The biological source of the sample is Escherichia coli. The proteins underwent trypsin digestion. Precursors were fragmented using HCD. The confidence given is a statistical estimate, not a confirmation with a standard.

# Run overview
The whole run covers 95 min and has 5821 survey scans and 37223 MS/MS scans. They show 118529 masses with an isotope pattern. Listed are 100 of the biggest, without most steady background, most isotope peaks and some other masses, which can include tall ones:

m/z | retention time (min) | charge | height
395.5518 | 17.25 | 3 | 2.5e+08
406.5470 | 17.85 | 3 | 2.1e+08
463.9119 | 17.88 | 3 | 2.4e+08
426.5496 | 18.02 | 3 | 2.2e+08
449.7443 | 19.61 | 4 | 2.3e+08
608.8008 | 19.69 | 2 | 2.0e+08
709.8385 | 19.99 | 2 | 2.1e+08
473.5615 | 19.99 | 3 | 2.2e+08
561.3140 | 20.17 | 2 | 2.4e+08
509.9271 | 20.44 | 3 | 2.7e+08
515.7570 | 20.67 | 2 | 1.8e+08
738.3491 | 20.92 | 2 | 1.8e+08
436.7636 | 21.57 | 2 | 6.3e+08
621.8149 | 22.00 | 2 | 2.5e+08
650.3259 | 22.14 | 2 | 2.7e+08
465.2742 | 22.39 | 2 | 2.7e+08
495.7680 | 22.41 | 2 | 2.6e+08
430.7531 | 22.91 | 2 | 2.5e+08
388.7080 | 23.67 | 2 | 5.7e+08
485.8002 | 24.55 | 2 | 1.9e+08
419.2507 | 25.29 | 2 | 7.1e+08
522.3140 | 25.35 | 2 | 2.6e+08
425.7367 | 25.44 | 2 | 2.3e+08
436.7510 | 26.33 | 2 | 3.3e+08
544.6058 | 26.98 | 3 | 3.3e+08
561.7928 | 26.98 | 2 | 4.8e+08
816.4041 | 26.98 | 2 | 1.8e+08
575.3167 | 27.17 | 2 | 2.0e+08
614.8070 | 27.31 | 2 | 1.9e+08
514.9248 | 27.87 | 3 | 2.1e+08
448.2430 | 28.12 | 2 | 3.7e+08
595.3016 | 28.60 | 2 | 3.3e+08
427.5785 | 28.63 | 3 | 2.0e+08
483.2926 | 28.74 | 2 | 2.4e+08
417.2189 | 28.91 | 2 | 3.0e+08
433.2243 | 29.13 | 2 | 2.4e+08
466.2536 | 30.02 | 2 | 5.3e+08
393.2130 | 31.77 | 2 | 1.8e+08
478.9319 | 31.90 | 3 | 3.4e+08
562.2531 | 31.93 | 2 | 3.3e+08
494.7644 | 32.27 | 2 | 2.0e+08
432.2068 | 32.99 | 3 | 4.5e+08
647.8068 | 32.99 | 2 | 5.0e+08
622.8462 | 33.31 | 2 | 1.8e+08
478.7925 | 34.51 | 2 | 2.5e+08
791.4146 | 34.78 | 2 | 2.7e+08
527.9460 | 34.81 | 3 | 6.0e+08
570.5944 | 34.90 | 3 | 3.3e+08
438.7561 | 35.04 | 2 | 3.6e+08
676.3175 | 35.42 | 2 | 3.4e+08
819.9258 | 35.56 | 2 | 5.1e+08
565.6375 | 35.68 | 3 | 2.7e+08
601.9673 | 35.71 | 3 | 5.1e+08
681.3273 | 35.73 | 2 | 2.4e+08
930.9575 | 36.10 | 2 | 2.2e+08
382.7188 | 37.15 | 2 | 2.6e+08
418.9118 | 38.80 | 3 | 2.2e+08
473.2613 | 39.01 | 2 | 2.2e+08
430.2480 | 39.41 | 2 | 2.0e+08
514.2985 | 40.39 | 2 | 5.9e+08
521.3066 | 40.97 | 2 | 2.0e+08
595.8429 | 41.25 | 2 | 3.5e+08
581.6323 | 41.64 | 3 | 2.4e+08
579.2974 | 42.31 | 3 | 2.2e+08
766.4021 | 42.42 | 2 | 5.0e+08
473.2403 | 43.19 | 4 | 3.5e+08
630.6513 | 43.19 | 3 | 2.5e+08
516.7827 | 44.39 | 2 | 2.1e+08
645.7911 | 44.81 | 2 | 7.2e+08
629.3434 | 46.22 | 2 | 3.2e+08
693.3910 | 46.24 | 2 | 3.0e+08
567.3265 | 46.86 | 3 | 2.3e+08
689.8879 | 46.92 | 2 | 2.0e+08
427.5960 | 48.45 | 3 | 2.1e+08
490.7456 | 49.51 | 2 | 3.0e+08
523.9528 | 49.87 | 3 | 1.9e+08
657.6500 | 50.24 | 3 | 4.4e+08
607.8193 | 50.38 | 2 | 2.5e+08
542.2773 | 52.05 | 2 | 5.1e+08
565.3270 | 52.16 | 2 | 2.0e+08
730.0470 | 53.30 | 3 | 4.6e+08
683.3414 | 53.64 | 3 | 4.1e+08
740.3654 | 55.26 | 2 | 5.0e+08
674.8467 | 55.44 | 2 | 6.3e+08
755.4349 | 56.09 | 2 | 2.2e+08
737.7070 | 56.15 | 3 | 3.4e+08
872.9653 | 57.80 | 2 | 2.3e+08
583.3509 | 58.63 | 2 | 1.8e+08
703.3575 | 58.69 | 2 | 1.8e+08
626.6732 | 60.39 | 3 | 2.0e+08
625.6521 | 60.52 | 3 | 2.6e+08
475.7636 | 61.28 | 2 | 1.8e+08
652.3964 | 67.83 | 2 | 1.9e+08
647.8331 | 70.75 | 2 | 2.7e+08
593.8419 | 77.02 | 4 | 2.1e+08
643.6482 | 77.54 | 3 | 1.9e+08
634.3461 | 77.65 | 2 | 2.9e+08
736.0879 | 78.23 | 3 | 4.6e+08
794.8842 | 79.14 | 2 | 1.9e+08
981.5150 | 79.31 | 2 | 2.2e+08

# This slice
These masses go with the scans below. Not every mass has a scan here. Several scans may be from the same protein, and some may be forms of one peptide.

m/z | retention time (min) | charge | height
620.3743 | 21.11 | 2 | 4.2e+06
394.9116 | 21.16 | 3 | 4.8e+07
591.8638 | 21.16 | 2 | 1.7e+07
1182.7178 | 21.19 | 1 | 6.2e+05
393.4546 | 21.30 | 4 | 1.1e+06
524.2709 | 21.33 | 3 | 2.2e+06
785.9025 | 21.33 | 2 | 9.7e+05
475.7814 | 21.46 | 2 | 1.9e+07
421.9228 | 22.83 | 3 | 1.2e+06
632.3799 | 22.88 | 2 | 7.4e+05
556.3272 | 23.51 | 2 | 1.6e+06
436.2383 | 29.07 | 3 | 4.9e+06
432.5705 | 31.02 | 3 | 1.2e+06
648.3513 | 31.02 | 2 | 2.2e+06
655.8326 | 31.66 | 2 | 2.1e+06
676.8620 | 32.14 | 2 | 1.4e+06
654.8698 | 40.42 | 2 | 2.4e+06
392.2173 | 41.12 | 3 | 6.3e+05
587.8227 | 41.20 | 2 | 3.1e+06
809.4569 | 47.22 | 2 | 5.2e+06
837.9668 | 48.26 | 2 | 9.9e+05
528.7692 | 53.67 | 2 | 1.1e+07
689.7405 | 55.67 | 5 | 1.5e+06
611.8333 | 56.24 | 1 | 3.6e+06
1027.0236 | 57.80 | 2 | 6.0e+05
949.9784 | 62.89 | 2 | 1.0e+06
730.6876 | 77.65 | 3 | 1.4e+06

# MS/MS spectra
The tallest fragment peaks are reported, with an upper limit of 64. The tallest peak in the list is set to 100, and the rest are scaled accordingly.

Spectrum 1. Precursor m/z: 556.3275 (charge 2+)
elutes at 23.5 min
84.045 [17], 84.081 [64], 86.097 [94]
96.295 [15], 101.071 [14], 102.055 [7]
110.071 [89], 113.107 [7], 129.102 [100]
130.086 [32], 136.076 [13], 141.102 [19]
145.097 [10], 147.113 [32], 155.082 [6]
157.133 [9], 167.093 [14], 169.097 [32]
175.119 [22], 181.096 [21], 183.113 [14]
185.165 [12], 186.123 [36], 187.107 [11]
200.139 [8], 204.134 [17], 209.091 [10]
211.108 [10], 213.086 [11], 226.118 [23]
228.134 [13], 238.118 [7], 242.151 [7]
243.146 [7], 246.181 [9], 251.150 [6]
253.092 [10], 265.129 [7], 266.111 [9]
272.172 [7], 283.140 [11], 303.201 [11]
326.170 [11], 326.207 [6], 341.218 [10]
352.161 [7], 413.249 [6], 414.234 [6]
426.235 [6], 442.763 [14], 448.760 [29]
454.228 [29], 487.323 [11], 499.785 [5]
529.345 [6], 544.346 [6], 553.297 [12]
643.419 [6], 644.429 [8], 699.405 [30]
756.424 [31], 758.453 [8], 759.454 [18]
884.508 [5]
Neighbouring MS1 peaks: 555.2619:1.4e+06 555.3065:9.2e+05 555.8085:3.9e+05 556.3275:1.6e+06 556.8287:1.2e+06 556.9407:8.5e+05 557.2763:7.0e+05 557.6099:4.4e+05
Candidate: LNK[Carbamidomethyl]PDLQVK (0.50); alternatively LNKPDLQVK[Carbamidomethyl] (0.15)
Localization is not certain.
From: Glutamate/aspartate import solute-binding protein (gltI, P37902), if the peptide is right
Annotated peaks (first sequence):
  84.045 immonium Q-NH3
  84.081 immonium K-NH3
  86.097 immonium L/I
  101.071 immonium Q
  129.102 y1-H2O
  130.086 y1-NH3
  147.113 y1
  200.139 a2
  211.108 b2-NH3
  228.134 b2
  246.181 y2
  326.170 PDL internal
  341.218 LQV internal
  413.249 b3
  442.763 y7++
  454.228 PDLQ internal
  487.323 y4
  499.785 y8++
  553.297 PDLQV internal
  699.405 y6

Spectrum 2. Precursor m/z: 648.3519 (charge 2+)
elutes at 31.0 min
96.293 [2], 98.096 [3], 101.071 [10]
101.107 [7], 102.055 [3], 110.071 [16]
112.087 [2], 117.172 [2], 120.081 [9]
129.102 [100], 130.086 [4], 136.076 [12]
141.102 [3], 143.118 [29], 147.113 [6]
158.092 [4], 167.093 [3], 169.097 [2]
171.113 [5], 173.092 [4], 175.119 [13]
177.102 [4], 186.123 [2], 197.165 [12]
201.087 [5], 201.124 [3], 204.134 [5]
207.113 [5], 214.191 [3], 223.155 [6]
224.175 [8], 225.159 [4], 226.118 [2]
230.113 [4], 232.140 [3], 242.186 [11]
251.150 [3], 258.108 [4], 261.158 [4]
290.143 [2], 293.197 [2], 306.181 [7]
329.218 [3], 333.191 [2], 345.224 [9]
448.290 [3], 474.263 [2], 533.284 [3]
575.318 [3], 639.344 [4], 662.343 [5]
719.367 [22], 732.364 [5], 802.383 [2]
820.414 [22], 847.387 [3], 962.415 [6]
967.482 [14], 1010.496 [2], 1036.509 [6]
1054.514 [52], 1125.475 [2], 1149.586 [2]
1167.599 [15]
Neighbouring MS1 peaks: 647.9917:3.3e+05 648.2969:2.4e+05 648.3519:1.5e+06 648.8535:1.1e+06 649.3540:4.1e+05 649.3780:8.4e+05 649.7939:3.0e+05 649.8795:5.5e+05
Candidate: KLSFTGSTEIGR (0.99)
From: Succinate-semialdehyde dehydrogenase [NADP(+)] GabD (gabD, P25526)
Annotated peaks:
  101.107 a1
  102.055 immonium E
  112.087 immonium R-NH3
  120.081 immonium F
  143.118 IG-CO internal
  158.092 y1-NH3
  171.113 IG internal
  175.119 y1
  201.124 LS internal
  214.191 a2
  224.175 b2-H2O
  225.159 b2-NH3
  232.140 y2
  242.186 b2
  329.218 b3
  345.224 y3
  474.263 y4
  575.318 y5
  639.344 precursor-H2O++
  662.343 y6
  719.367 y7
  820.414 y8
  967.482 y9
  1036.509 y10-H2O
  1054.514 y10
  1149.586 y11-H2O
  1167.599 y11

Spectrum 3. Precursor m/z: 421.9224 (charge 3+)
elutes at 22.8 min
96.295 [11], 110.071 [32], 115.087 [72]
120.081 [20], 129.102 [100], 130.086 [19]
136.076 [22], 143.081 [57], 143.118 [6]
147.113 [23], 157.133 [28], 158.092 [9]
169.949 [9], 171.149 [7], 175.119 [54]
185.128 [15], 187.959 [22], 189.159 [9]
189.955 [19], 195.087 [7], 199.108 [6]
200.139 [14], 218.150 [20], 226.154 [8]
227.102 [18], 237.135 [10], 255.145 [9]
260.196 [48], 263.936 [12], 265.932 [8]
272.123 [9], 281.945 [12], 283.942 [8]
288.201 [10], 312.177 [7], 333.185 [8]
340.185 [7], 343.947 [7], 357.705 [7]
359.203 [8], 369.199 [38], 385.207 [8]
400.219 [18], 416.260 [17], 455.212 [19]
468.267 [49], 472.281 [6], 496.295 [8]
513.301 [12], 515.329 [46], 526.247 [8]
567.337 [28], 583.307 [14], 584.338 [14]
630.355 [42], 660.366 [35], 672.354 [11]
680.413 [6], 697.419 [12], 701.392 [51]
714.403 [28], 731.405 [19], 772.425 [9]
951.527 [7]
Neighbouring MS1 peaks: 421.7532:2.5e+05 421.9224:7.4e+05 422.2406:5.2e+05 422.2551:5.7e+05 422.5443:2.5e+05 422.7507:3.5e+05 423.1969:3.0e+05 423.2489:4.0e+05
Candidate: IAKN[Deamidated]GVIVVGHR (0.95)
From: Glutamate/aspartate import solute-binding protein (gltI, P37902)
Annotated peaks:
  110.071 immonium H
  157.133 a2
  158.092 y1-NH3
  175.119 y1
  185.128 b2
  272.123 N[Deamidated]GV internal
  312.177 y2
  369.199 y3
  385.207 N[Deamidated]GVI internal
  400.219 KN[Deamidated]GV internal
  468.267 y4
  567.337 y5
  584.338 b6
  680.413 y6
  697.419 b7
  951.527 y9

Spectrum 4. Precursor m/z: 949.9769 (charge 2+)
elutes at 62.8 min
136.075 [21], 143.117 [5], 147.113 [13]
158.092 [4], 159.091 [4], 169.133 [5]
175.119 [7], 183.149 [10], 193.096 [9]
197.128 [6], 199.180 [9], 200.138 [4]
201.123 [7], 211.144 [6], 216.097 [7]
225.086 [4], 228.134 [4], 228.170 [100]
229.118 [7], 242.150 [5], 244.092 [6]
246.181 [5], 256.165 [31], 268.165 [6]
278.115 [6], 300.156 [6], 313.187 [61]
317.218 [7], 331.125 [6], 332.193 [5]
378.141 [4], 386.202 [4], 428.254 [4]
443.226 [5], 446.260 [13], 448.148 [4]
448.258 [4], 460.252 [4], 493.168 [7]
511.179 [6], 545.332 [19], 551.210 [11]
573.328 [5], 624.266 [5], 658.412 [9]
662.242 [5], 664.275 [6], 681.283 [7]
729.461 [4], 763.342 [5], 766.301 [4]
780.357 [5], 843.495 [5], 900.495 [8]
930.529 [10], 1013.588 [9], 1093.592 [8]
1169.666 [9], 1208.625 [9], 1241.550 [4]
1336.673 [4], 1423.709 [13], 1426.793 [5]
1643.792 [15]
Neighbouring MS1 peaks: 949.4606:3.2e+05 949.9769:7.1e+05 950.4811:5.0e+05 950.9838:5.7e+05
Candidate: [Carbamidomethyl]-VVGYSQDYSNAIVEAVK (0.70)
From: Glutamate/aspartate import solute-binding protein (gltI, P37902), if the peptide is right
Annotated peaks:
  136.075 immonium Y
  147.113 y1
  201.123 VE-CO internal
  216.097 SQ internal
  228.170 a2
  229.118 VE internal
  244.092 QD internal
  246.181 y2
  256.165 b2
  300.156 VEA internal
  313.187 b3
  317.218 y3
  331.125 SQD internal
  386.202 SNAI internal
  428.254 y4-H2O
  446.260 y4
  545.332 y5
  658.412 y6
  729.461 y7
  843.495 y8
  930.529 y9
  1093.592 y10
  1208.625 y11
  1241.550 b11
  1336.673 y12
  1423.709 y13
  1643.792 y15

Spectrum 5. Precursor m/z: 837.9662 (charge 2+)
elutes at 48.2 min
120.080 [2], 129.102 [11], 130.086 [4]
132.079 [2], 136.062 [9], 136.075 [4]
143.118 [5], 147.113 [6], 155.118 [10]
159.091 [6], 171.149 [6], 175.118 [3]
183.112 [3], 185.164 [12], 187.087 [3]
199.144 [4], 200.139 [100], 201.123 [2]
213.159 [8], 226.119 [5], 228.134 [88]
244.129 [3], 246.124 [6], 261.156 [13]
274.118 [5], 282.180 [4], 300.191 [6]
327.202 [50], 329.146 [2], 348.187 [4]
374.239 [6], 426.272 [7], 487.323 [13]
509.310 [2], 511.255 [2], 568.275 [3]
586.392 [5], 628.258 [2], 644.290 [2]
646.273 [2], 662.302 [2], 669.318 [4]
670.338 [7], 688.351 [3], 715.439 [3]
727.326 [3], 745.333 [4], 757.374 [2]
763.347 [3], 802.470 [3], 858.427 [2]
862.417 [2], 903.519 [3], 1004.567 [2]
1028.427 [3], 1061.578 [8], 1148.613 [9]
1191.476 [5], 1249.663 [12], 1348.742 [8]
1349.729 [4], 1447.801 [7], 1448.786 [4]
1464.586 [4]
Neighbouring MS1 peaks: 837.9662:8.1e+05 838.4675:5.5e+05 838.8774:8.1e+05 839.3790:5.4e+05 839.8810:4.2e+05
Candidate: [Carbamidomethyl]-AVVVTSGTTSEVLLNK (0.75)
From: Glutamate/aspartate import solute-binding protein (gltI, P37902), if the peptide is right
Annotated peaks:
  129.102 y1-H2O
  130.086 y1-NH3
  147.113 y1
  171.149 VV-CO internal
  183.112 VT-H2O internal
  185.164 VL-CO internal
  199.144 VV internal
  200.139 a2
  201.123 VT internal
  213.159 VL internal
  228.134 b2
  244.129 y2-NH3
  261.156 y2
  282.180 VVT-H2O internal
  300.191 VVT internal
  327.202 b3
  374.239 y3
  426.272 b4
  487.323 y4
  509.310 b5-H2O
  586.392 y5
  715.439 y6
  802.470 y7
  903.519 y8
  1004.567 y9
  1061.578 y10
  1148.613 y11
  1249.663 y12
  1348.742 y13
  1447.801 y14

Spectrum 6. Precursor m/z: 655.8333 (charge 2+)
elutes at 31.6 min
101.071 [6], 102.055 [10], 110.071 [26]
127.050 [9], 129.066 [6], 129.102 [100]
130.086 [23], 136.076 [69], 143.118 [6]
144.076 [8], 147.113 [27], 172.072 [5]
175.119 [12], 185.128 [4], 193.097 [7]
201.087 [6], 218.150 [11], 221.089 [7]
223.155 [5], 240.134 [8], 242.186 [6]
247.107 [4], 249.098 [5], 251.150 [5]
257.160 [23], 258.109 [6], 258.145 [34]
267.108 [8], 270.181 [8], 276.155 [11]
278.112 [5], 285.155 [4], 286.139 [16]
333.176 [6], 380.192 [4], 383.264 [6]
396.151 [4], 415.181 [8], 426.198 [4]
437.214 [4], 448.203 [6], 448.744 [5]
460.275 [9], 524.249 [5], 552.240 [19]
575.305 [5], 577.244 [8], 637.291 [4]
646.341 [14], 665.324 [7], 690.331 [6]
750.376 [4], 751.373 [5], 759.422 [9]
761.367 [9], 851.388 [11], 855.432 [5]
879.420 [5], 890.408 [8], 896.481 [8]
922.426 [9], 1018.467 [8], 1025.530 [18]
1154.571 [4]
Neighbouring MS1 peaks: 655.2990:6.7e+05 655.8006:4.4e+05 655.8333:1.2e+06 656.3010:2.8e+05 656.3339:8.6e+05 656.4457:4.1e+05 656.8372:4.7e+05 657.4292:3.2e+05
Candidate: [Carbamidomethyl]-VEEHIADALEK (0.85)
From: Succinate-semialdehyde dehydrogenase [NADP(+)] GabD (gabD, P25526)
Annotated peaks:
  102.055 immonium E
  110.071 immonium H
  129.102 a1
  130.086 y1-NH3
  147.113 y1
  185.128 IA internal
  223.155 HI-CO internal
  249.098 EH-H2O internal
  251.150 HI internal
  258.109 ADA internal
  258.145 a2
  267.108 EH internal
  276.155 y2
  286.139 b2
  380.192 EHI internal
  396.151 EEH internal
  415.181 b3
  426.198 b7++
  437.214 HIAD internal
  448.744 y8++
  460.275 y4
  524.249 a4
  552.240 b4
  575.305 y5
  646.341 y6
  665.324 b5
  759.422 y7
  851.388 b7
  896.481 y8
  922.426 b8
  1025.530 y9
  1154.571 y10

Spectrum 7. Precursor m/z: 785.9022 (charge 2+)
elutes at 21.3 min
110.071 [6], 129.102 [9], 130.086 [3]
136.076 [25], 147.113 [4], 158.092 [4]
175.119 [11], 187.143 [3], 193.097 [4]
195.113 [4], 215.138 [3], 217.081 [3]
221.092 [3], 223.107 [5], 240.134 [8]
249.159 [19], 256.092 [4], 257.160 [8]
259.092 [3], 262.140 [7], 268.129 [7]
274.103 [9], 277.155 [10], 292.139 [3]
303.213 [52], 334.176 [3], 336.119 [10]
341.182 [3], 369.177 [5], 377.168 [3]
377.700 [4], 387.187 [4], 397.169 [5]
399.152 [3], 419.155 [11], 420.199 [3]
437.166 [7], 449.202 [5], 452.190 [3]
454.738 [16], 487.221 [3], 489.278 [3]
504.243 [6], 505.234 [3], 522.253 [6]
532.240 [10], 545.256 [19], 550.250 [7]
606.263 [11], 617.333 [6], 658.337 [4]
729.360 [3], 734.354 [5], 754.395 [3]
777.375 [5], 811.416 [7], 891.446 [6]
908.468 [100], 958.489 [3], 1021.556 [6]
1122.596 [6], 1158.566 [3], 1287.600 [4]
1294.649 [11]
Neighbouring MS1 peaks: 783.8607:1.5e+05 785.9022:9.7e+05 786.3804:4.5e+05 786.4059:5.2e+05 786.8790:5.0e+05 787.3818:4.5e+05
Candidate: IYGDTIPGHQADKR (0.99)
From: Succinate-semialdehyde dehydrogenase [NADP(+)] GabD (gabD, P25526)
Annotated peaks:
  110.071 immonium H
  136.076 immonium Y
  158.092 y1-NH3
  175.119 y1
  187.143 TI-CO internal
  193.097 YG-CO internal
  215.138 TI internal
  217.081 DT internal
  221.092 YG internal
  249.159 a2
  256.092 GDT-H2O internal
  274.103 GDT internal
  277.155 b2
  292.139 PGH internal
  303.213 y2
  334.176 b3
  336.119 YGD internal
  387.187 GDTI internal
  420.199 PGHQ internal
  437.166 YGDT internal
  449.202 b4
  452.190 HQAD internal
  454.738 y8++
  489.278 y4
  522.253 a5
  532.240 b5-H2O
  550.250 b5
  606.263 PGHQAD internal
  617.333 y5
  729.360 y13++
  754.395 y6
  811.416 y7
  891.446 y8-NH3
  908.468 y8
  1021.556 y9
  1122.596 y10
  1294.649 y12

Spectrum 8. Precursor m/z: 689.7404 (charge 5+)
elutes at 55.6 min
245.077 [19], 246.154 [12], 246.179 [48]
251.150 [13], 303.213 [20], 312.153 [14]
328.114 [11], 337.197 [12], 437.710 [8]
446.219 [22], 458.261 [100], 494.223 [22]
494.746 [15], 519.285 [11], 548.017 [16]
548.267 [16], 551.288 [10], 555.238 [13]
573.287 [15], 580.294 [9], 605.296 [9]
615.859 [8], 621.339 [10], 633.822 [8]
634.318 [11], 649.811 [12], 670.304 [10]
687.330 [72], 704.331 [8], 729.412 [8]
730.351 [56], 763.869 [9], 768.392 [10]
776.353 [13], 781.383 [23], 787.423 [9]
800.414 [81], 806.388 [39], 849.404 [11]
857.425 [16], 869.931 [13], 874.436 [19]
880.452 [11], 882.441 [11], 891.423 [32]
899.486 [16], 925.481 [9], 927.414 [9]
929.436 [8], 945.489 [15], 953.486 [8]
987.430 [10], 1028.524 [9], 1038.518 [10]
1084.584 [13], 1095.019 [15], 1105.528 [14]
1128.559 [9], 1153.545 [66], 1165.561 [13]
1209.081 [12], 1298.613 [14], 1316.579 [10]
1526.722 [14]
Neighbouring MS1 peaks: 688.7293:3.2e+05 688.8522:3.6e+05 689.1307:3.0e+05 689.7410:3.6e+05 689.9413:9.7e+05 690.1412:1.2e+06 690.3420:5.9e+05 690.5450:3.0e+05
Candidate: HAKPEEQAPIYSHIHFTSDLDEVLNDPDVK (0.90)
From: Uncharacterized oxidoreductase YhhX (yhhX, P46853)
Annotated peaks:
  245.077 DE internal
  246.179 y2
  251.150 HI internal
  312.153 PDV internal
  328.114 DPD internal
  337.197 b3
  437.710 b8-NH3++
  446.219 b8++
  458.261 y4
  494.746 b9++
  551.288 b10++
  555.238 PEEQA internal
  573.287 y5
  580.294 b15+++
  670.304 y6-NH3
  687.330 y6
  730.351 b19+++
  800.414 y7
  806.388 b21+++
  849.404 b22+++
  869.931 b15++
  891.423 b8
  899.486 y8
  1028.524 y9
  1095.019 b19++
  1209.081 b21++

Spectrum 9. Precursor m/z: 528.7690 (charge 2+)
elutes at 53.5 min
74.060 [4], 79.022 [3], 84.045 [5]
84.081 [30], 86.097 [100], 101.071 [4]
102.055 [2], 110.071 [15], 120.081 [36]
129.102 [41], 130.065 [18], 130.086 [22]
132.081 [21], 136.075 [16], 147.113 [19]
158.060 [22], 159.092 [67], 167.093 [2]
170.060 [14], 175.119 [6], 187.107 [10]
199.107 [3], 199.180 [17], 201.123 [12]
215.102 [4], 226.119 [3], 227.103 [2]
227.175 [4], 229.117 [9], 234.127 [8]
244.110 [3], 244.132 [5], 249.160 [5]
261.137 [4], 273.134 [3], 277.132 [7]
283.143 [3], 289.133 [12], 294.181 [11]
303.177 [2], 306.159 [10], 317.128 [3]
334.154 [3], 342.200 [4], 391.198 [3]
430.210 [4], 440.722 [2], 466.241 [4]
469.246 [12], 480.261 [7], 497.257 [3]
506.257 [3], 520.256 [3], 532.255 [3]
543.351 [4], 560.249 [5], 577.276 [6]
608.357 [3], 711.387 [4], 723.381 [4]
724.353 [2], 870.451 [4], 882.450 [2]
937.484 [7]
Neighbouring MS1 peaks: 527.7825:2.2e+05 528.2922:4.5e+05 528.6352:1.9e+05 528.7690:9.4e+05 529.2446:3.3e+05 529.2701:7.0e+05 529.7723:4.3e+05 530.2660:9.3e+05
Candidate: WFDKWFK (0.99)
From: Glutamate/aspartate import solute-binding protein (gltI, P37902)
Annotated peaks:
  84.081 immonium K-NH3
  120.081 immonium F
  129.102 y1-H2O
  130.086 y1-NH3
  147.113 y1
  159.092 immonium W
  294.181 y2
  306.159 a2
  334.154 b2
  391.198 FDK internal
  430.210 DKW internal
  480.261 y3
  520.256 precursor-NH3++
  560.249 b4-NH3
  577.276 b4
  608.357 y4
  723.381 y5
  870.451 y6

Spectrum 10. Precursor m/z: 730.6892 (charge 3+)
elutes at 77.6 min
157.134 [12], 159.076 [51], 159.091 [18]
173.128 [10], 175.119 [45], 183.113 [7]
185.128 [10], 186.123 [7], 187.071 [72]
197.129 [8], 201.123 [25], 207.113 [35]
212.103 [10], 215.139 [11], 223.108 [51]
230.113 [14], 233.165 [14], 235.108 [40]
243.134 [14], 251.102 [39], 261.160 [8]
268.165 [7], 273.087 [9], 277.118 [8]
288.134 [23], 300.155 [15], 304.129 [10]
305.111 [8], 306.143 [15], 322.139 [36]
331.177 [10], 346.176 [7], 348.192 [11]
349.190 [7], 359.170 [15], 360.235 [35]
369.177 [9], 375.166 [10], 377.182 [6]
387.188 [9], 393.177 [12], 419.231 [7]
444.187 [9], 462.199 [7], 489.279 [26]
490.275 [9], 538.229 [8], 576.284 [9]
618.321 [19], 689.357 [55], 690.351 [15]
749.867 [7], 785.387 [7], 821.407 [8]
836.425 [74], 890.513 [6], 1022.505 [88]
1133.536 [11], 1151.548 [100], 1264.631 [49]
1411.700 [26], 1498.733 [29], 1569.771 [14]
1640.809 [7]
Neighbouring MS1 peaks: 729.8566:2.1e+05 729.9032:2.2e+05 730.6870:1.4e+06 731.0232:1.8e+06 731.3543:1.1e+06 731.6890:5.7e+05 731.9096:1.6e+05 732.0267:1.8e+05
Candidate: GEISYAASFIEWFAEEGKR (0.99)
From: Succinate-semialdehyde dehydrogenase [NADP(+)] GabD (gabD, P25526)
Annotated peaks:
  159.076 a2
  159.091 immonium W
  173.128 IS-CO internal
  175.119 y1
  183.113 IS-H2O internal
  186.123 GK internal
  187.071 b2
  201.123 IS internal
  207.113 YA-CO internal
  212.103 AAS-H2O internal
  215.139 EI-CO internal
  223.108 SY-CO internal
  230.113 AAS internal
  233.165 FI-CO internal
  235.108 YA internal
  243.134 EI internal
  251.102 SY internal
  261.160 FI internal
  300.155 b3
  304.129 SYA-H2O internal
  306.143 YAA internal
  322.139 SYA internal
  348.192 SFI internal
  360.235 y3
  369.177 b4-H2O
  377.182 AASF internal
  387.188 b4
  393.177 SYAA internal
  419.231 ASFI internal
  489.279 y4
  576.284 y9++
  618.321 y5
  689.357 y6
  749.867 y12++
  785.387 y13++
  836.425 y7
  1022.505 y8
  1133.536 y9-H2O
  1151.548 y9
  1264.631 y10
  1411.700 y11
  1498.733 y12
  1569.771 y13
  1640.809 y14

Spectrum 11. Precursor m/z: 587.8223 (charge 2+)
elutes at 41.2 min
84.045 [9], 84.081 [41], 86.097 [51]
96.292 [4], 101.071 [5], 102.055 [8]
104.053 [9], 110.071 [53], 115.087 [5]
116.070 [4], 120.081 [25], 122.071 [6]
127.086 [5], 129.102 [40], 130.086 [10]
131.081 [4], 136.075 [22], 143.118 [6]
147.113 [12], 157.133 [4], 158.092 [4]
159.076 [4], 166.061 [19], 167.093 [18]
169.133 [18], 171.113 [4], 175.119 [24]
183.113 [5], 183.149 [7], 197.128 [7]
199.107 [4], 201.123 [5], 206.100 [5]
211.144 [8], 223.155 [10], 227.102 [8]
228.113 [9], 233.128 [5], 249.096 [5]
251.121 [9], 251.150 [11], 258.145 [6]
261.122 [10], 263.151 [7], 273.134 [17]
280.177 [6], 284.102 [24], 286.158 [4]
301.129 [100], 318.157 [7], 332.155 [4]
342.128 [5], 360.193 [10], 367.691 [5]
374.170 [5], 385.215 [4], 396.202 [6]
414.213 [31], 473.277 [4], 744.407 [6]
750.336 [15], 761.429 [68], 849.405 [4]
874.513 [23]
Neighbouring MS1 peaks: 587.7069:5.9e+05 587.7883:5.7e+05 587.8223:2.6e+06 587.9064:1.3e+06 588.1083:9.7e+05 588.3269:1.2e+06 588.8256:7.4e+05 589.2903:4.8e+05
Candidate: YHLPYVLNR (0.90)
From: Uncharacterized oxidoreductase YhhX (yhhX, P46853)
Annotated peaks:
  86.097 immonium L/I
  110.071 immonium H
  136.075 immonium Y
  158.092 y1-NH3
  175.119 y1
  183.149 LP-CO internal
  211.144 LP internal
  223.155 HL-CO internal
  233.128 PY-CO internal
  251.150 HL internal
  261.122 PY internal
  273.134 a2
  301.129 b2
  360.193 PYV internal
  385.215 y3-NH3
  396.202 b3-H2O
  414.213 b3
  473.277 LPYV internal
  744.407 y6-NH3
  761.429 y6
  874.513 y7

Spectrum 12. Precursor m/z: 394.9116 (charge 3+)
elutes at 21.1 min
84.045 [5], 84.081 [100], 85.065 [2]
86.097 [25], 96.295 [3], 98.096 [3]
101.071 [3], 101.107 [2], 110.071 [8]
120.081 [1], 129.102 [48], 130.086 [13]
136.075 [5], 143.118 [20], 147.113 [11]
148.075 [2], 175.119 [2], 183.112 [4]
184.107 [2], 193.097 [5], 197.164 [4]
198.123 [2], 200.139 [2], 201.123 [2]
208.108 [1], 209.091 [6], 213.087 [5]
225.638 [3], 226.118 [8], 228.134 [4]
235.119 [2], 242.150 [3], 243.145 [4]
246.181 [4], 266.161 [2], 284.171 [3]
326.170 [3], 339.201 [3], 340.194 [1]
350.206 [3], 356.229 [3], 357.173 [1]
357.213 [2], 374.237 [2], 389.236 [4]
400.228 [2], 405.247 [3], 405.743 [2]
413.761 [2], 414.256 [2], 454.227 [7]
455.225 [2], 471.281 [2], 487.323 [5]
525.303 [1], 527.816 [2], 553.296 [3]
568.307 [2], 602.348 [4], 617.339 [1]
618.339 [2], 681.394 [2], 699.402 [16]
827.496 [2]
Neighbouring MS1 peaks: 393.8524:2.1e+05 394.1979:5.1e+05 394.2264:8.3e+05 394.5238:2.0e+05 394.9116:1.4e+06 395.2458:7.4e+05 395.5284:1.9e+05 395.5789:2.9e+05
Candidate: KLNKPDLQVK (0.95)
From: Glutamate/aspartate import solute-binding protein (gltI, P37902)
Annotated peaks:
  84.045 immonium Q-NH3
  84.081 immonium K-NH3
  86.097 immonium L/I
  101.071 immonium Q
  101.107 a1
  129.102 y1-H2O
  130.086 y1-NH3
  147.113 y1
  246.181 y2
  326.170 PDL internal
  339.201 b3-NH3
  340.194 b6-NH3++
  350.206 y6++
  356.229 b3
  357.173 DLQ internal
  357.213 y3-NH3
  374.237 y3
  389.236 precursor-NH3+++
  405.247 b7++
  405.743 y7-NH3++
  414.256 y7++
  454.227 PDLQ internal
  455.225 NKPD internal
  487.323 y4
  527.816 y9++
  553.296 PDLQV internal
  602.348 y5
  681.394 y6-H2O
  699.402 y6
  827.496 y7

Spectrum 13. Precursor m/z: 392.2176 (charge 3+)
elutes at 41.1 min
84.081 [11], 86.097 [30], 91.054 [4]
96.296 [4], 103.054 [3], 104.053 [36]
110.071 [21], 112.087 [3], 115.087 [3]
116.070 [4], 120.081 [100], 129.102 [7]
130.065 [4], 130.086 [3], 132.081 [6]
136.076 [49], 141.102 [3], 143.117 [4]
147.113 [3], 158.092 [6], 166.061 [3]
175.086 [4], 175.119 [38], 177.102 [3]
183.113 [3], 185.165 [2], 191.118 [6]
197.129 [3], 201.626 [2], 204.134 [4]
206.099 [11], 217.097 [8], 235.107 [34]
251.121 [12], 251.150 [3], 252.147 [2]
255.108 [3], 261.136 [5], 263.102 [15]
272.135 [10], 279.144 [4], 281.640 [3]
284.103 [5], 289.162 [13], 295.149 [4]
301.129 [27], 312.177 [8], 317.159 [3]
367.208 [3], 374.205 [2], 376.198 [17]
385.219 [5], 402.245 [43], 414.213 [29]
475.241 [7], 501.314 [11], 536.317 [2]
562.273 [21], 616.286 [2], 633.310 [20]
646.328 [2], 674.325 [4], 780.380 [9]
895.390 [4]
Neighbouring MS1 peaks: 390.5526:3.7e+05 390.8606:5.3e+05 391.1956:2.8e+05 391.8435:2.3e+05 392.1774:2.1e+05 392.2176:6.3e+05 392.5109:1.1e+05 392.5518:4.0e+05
The same neutral mass as scan 11, at another charge and at about the same time. The peaks in common include scan 11's b2, b3 and y1.
Candidate: YHLPYVLNR (0.99)
From: Uncharacterized oxidoreductase YhhX (yhhX, P46853)
Annotated peaks:
  86.097 immonium L/I
  110.071 immonium H
  112.087 immonium R-NH3
  136.076 immonium Y
  158.092 y1-NH3
  175.119 y1
  201.626 y3++
  272.135 y2-NH3
  289.162 y2
  301.129 b2
  374.205 LPY internal
  385.219 y3-NH3
  402.245 y3
  414.213 b3
  501.314 y4
  674.325 b5
Probably mixed in: MFDFASYHR, 3+, precursor 391.84. Ions: y2 312.177, y3 475.241, y4 562.273, y5 633.310, y6 780.380

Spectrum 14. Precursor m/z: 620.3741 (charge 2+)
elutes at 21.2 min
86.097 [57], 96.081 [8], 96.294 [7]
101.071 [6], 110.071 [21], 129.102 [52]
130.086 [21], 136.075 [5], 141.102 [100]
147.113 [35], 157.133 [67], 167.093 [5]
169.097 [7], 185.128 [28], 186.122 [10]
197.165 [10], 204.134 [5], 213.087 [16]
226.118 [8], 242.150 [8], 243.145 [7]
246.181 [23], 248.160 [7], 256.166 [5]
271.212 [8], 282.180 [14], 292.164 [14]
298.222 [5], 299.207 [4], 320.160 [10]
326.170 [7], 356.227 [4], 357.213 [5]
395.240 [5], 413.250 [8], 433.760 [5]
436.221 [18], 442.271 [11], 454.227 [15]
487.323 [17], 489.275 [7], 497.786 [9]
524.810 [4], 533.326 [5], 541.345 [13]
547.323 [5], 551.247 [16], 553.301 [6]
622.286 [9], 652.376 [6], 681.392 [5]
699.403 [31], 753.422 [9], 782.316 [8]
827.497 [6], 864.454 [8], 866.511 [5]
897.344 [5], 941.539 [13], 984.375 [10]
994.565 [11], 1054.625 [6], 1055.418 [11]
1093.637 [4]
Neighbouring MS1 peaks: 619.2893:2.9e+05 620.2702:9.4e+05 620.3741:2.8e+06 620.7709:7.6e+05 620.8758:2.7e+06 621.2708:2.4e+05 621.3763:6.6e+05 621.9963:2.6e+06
Compared with scan 12, this peptide measures about 57.02 Da heavier. Recurring here: scan 12's y1, y2, y4, y6 and y7. Moved by the same mass, divided by the ion's charge: that scan's b3 to 413.250, b7++ to 433.760.
Candidate: [Carbamidomethyl]-KLNKPDLQVK (0.70); alternatively K[Carbamidomethyl]LNKPDLQVK (0.20)
Localization is not certain.
From: Glutamate/aspartate import solute-binding protein (gltI, P37902)
Annotated peaks (first sequence):
  86.097 immonium L/I
  101.071 immonium Q
  129.102 y1-H2O
  130.086 y1-NH3
  147.113 y1
  186.122 b1
  246.181 y2
  271.212 a2
  282.180 b2-NH3
  299.207 b2
  326.170 PDL internal
  356.227 y3-H2O
  357.213 y3-NH3
  395.240 b3-H2O
  413.250 b3
  433.760 b7++
  454.227 PDLQ internal
  487.323 y4
  489.275 b8-NH3++
  497.786 b8++
  541.345 b4
  547.323 b9++
  553.301 PDLQV internal
  681.392 y6-H2O
  699.403 y6
  753.422 b6
  827.497 y7
  866.511 b7
  941.539 y8
  994.565 b8
  1054.625 y9
  1093.637 b9

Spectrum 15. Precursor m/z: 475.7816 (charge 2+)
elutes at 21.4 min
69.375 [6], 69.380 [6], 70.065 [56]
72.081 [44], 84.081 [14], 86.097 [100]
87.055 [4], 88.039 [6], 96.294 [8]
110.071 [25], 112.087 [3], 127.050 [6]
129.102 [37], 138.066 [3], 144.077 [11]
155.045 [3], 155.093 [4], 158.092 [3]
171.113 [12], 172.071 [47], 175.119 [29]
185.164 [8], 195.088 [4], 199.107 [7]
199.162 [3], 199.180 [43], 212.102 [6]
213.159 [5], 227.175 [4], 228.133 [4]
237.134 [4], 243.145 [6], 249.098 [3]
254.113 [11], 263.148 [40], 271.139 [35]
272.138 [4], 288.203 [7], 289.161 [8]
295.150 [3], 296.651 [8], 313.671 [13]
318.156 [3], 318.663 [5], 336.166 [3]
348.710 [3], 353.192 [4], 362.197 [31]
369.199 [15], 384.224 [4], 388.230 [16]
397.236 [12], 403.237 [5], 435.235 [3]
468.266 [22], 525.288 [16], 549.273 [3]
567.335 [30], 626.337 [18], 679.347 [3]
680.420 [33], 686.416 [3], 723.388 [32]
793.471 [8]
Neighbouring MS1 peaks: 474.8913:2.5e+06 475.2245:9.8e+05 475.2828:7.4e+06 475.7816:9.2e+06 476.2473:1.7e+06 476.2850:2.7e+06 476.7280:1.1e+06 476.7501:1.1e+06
Relative to scan 3, this peptide measures about 313.20 Da lighter. Recurring here: scan 3's y1, y3, y4, y5 and y6. Shifted by that mass: scan 3's b6 to 271.139 (b3 here), b7 to 384.224 (b4 here).
Candidate: NGVIVVGHR (0.99)
From: Glutamate/aspartate import solute-binding protein (gltI, P37902)
Annotated peaks:
  72.081 immonium V
  86.097 immonium L/I
  87.055 a1
  110.071 immonium H
  112.087 immonium R-NH3
  144.077 a2
  155.045 b2-NH3
  158.092 y1-NH3
  172.071 b2
  175.119 y1
  185.164 VI-CO internal
  195.088 GH internal
  213.159 VI internal
  243.145 a3
  254.113 b3-NH3
  271.139 b3
  295.150 y2-NH3
  369.199 y3
  384.224 b4
  468.266 y4
  567.335 y5
  680.420 y6

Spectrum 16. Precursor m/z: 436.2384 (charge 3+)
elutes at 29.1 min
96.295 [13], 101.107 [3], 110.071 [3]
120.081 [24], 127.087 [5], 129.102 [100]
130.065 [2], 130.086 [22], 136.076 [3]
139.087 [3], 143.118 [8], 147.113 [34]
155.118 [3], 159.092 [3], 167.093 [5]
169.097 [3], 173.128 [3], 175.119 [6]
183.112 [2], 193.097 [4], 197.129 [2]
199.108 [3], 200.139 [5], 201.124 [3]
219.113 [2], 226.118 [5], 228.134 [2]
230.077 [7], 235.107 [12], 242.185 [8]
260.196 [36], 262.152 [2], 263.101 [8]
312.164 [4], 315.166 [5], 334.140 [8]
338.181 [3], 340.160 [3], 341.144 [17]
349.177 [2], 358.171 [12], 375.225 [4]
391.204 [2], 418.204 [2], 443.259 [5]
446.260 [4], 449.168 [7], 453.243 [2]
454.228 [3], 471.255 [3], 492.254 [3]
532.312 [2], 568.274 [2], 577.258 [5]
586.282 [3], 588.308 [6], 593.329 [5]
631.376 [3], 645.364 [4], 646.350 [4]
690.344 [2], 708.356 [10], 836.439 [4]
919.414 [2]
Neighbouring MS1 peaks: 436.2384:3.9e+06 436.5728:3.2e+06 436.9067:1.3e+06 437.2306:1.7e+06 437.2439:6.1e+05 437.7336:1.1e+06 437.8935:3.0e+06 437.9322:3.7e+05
Candidate: KGGDIKDFADLK (0.99)
From: Glutamate/aspartate import solute-binding protein (gltI, P37902) (or a close relative)
Annotated peaks:
  101.107 a1
  120.081 immonium F
  129.102 y1-H2O
  130.086 y1-NH3
  147.113 y1
  169.097 b2-NH3
  219.113 FA internal
  226.118 b3-NH3
  230.077 GGD internal
  235.107 DF-CO internal
  242.185 y2-H2O
  260.196 y2
  263.101 DF internal
  334.140 DFA internal
  340.160 b4-H2O
  341.144 b4-NH3
  349.177 b7-NH3++
  358.171 b4
  375.225 y3
  443.259 a5
  446.260 y4
  449.168 DFAD internal
  453.243 b5-H2O
  454.228 b5-NH3
  471.255 b5
  593.329 y5
  690.344 y6-H2O
  708.356 y6

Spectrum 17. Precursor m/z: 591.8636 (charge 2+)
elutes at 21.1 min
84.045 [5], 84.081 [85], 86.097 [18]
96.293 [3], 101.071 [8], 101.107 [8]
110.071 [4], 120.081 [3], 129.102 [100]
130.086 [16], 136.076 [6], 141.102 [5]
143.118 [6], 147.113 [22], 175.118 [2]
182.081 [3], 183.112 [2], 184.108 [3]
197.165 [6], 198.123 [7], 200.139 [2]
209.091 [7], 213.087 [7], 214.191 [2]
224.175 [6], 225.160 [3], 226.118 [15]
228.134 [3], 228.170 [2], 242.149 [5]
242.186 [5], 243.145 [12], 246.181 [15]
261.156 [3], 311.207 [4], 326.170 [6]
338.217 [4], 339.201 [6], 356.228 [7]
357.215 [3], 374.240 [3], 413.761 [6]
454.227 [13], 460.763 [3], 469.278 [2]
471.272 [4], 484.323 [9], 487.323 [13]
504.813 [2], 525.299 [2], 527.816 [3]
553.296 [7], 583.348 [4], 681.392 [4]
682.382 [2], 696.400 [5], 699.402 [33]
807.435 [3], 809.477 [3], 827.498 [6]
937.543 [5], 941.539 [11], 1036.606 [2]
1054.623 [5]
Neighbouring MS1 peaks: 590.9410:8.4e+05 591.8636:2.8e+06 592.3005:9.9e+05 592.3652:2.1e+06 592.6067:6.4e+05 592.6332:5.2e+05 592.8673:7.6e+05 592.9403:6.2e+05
The same neutral mass as scan 12, in a different charge state and at about the same time. Recurring here: scan 12's b3, y1, y2, y3, y4, y6, y7 and y9++.
Candidate: KLNKPDLQVK (0.99)
From: Glutamate/aspartate import solute-binding protein (gltI, P37902)
Annotated peaks:
  84.045 immonium Q-NH3
  84.081 immonium K-NH3
  86.097 immonium L/I
  101.071 immonium Q
  101.107 a1
  129.102 y1-H2O
  130.086 y1-NH3
  147.113 y1
  200.139 LN-CO internal
  213.087 PD internal
  214.191 a2
  224.175 b2-H2O
  225.160 b2-NH3
  228.134 LN internal
  228.170 y2-H2O
  242.149 LQ internal
  242.186 b2
  243.145 NK internal
  246.181 y2
  326.170 PDL internal
  338.217 b3-H2O
  339.201 b3-NH3
  356.228 b3
  357.215 y3-NH3
  374.240 y3
  454.227 PDLQ internal
  460.763 b8-NH3++
  469.278 b8++
  471.272 y8++
  484.323 b4
  487.323 y4
  527.816 y9++
  553.296 PDLQV internal
  583.348 precursor-NH3++
  681.392 y6-H2O
  682.382 y6-NH3
  696.400 b6
  699.402 y6
  827.498 y7
  937.543 b8
  941.539 y8
  1036.606 b9
  1054.623 y9

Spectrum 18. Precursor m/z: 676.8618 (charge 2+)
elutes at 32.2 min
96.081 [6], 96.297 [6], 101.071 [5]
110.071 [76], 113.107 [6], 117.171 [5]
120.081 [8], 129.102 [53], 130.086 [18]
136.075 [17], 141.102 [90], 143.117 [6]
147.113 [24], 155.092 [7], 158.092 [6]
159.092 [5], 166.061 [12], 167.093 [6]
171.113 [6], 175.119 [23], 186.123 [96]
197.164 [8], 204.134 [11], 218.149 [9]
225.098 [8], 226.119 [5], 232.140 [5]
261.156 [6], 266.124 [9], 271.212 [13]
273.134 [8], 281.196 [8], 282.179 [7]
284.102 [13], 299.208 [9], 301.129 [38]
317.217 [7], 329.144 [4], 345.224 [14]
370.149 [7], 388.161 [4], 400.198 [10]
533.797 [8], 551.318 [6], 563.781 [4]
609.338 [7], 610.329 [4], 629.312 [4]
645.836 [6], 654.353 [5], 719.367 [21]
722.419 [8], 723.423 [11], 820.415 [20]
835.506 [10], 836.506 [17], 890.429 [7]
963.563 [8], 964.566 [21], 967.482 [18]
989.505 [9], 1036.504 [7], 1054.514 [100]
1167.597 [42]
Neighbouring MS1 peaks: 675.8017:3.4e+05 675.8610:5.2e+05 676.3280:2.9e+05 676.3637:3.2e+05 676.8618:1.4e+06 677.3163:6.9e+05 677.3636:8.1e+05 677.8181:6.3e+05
Against scan 2, the neutral mass is about 57.02 Da heavier. Recurring here: scan 2's y1, y2, y3, y7, y8, y9, y10 and y11. Shifted by that mass: that scan's b2 to 299.208.
Candidate: [Carbamidomethyl]-KLSFTGSTEIGR (0.65); alternatively K[Carbamidomethyl]LSFTGSTEIGR (0.25)
Localization is not certain.
From: Succinate-semialdehyde dehydrogenase [NADP(+)] GabD (gabD, P25526)
Annotated peaks (first sequence):
  120.081 immonium F
  158.092 y1-NH3
  175.119 y1
  186.123 b1
  232.140 y2
  271.212 a2
  281.196 b2-H2O
  282.179 b2-NH3
  299.208 b2
  345.224 y3
  719.367 y7
  820.415 y8
  967.482 y9
  1036.504 y10-H2O
  1054.514 y10
  1167.597 y11

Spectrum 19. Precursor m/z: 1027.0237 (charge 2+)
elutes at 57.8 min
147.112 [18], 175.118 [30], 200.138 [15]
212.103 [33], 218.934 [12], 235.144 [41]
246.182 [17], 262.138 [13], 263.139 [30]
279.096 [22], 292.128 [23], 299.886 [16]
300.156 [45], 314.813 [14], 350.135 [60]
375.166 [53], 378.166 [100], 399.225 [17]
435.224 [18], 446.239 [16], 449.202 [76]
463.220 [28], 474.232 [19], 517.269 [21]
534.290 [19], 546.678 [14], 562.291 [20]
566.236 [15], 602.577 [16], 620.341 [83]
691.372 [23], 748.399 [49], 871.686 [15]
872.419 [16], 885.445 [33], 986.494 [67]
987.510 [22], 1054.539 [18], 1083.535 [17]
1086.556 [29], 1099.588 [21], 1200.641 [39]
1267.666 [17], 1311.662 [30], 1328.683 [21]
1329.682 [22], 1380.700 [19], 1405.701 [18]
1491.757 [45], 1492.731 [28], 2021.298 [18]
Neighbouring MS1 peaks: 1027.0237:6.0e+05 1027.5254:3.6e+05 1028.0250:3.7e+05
Candidate: VYDALYQTITHGAPNYVK (0.99)
From: Uncharacterized oxidoreductase YhhX (yhhX, P46853)
Annotated peaks:
  147.112 y1
  212.103 PN internal
  235.144 a2
  246.182 y2
  263.139 b2
  279.096 YD internal
  292.128 YQ internal
  300.156 DAL internal
  350.135 YDA internal
  375.166 PNY internal
  378.166 b3
  449.202 b4
  463.220 YDAL internal
  474.232 PNYV internal
  534.290 a5
  562.291 b5
  620.341 y5
  691.372 y6
  748.399 y7
  885.445 y8
  986.494 y9
  1099.588 y10
  1200.641 y11
  1311.662 y12-NH3
  1328.683 y12
  1329.682 y12 M+1
  1491.757 y13

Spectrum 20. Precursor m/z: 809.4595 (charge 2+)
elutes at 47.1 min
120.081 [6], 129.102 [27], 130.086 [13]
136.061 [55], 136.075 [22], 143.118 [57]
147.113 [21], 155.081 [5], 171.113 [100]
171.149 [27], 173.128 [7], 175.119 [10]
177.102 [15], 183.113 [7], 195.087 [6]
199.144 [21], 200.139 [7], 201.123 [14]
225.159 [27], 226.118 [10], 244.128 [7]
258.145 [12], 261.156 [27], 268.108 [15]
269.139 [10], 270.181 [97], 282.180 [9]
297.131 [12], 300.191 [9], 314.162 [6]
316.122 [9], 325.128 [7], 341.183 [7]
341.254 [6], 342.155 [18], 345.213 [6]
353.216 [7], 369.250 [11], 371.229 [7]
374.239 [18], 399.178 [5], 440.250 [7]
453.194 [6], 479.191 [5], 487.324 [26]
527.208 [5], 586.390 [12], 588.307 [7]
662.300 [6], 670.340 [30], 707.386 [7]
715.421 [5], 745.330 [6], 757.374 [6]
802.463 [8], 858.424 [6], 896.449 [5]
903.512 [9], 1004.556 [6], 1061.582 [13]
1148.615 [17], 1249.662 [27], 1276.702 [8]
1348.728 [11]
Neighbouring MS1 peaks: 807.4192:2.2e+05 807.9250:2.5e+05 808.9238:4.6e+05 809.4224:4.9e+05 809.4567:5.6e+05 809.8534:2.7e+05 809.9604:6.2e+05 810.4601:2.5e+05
Candidate: AVVVTSGTTSEVLLNK (0.99)
From: Glutamate/aspartate import solute-binding protein (gltI, P37902)
Annotated peaks:
  129.102 y1-H2O
  130.086 y1-NH3
  143.118 a2
  147.113 y1
  171.113 b2
  171.149 VV-CO internal
  173.128 VT-CO internal
  183.113 VT-H2O internal
  199.144 VV internal
  201.123 VT internal
  244.128 y2-NH3
  261.156 y2
  270.181 b3
  282.180 VVT-H2O internal
  300.191 VVT internal
  341.254 a4
  369.250 b4
  374.239 y3
  487.324 y4
  586.390 y5
  802.463 y7
  903.512 y8
  1004.556 y9
  1061.582 y10
  1148.615 y11
  1249.662 y12
  1348.728 y13

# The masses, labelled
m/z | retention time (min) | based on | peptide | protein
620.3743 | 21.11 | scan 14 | [Carbamidomethyl]-KLNKPDLQVK (site uncertain) | gltI
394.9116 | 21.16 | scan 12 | KLNKPDLQVK | gltI
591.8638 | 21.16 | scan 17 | KLNKPDLQVK | gltI
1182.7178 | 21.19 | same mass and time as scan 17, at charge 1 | KLNKPDLQVK | gltI
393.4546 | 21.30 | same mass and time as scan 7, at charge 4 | IYGDTIPGHQADKR | gabD
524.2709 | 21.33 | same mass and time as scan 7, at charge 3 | IYGDTIPGHQADKR | gabD
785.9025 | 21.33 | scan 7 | IYGDTIPGHQADKR | gabD
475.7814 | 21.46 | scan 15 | NGVIVVGHR | gltI
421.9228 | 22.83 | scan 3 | IAKN[Deamidated]GVIVVGHR | gltI
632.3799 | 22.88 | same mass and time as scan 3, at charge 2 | IAKN[Deamidated]GVIVVGHR | gltI
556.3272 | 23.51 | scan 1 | LNK[Carbamidomethyl]PDLQVK (only a guess) | gltI, if the peptide is right
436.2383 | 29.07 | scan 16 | KGGDIKDFADLK | gltI (or a close relative)
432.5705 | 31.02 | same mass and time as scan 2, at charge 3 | KLSFTGSTEIGR | gabD
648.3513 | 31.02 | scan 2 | KLSFTGSTEIGR | gabD
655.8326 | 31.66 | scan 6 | [Carbamidomethyl]-VEEHIADALEK | gabD
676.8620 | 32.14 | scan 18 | [Carbamidomethyl]-KLSFTGSTEIGR (site uncertain) | gabD
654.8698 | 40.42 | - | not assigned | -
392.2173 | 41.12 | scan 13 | YHLPYVLNR | yhhX
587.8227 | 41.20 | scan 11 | YHLPYVLNR | yhhX
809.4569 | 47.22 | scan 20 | AVVVTSGTTSEVLLNK | gltI
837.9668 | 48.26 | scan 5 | [Carbamidomethyl]-AVVVTSGTTSEVLLNK (uncertain) | gltI, if the peptide is right
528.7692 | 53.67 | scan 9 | WFDKWFK | gltI
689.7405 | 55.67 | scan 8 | HAKPEEQAPIYSHIHFTSDLDEVLNDPDVK | yhhX
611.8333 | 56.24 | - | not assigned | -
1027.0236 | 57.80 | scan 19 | VYDALYQTITHGAPNYVK | yhhX
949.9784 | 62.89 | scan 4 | [Carbamidomethyl]-VVGYSQDYSNAIVEAVK (uncertain) | gltI, if the peptide is right
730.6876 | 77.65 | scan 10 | GEISYAASFIEWFAEEGKR | gabD

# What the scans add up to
- Scans 2, 6, 7, 10 and 18: 4 peptides of Succinate-semialdehyde dehydrogenase [NADP(+)] GabD (gabD, P25526). These scans cover residues 107-139, 228-239 and 340-350 of its 482 residues.
- Scans 3, 9, 12, 14, 15, 16, 17 and 20: 6 peptides of Glutamate/aspartate import solute-binding protein (gltI, P37902). These scans cover residues 36-47, 80-89, 141-152, 155-170 and 265-271 of its 302 residues. 1 of the peptides could also come from a close relative. Scans 1, 4 and 5 may belong here too.
- Scans 8, 11, 13 and 19: 3 peptides of Uncharacterized oxidoreductase YhhX (yhhX, P46853). These scans cover residues 17-25, 38-67 and 301-318 of its 345 residues.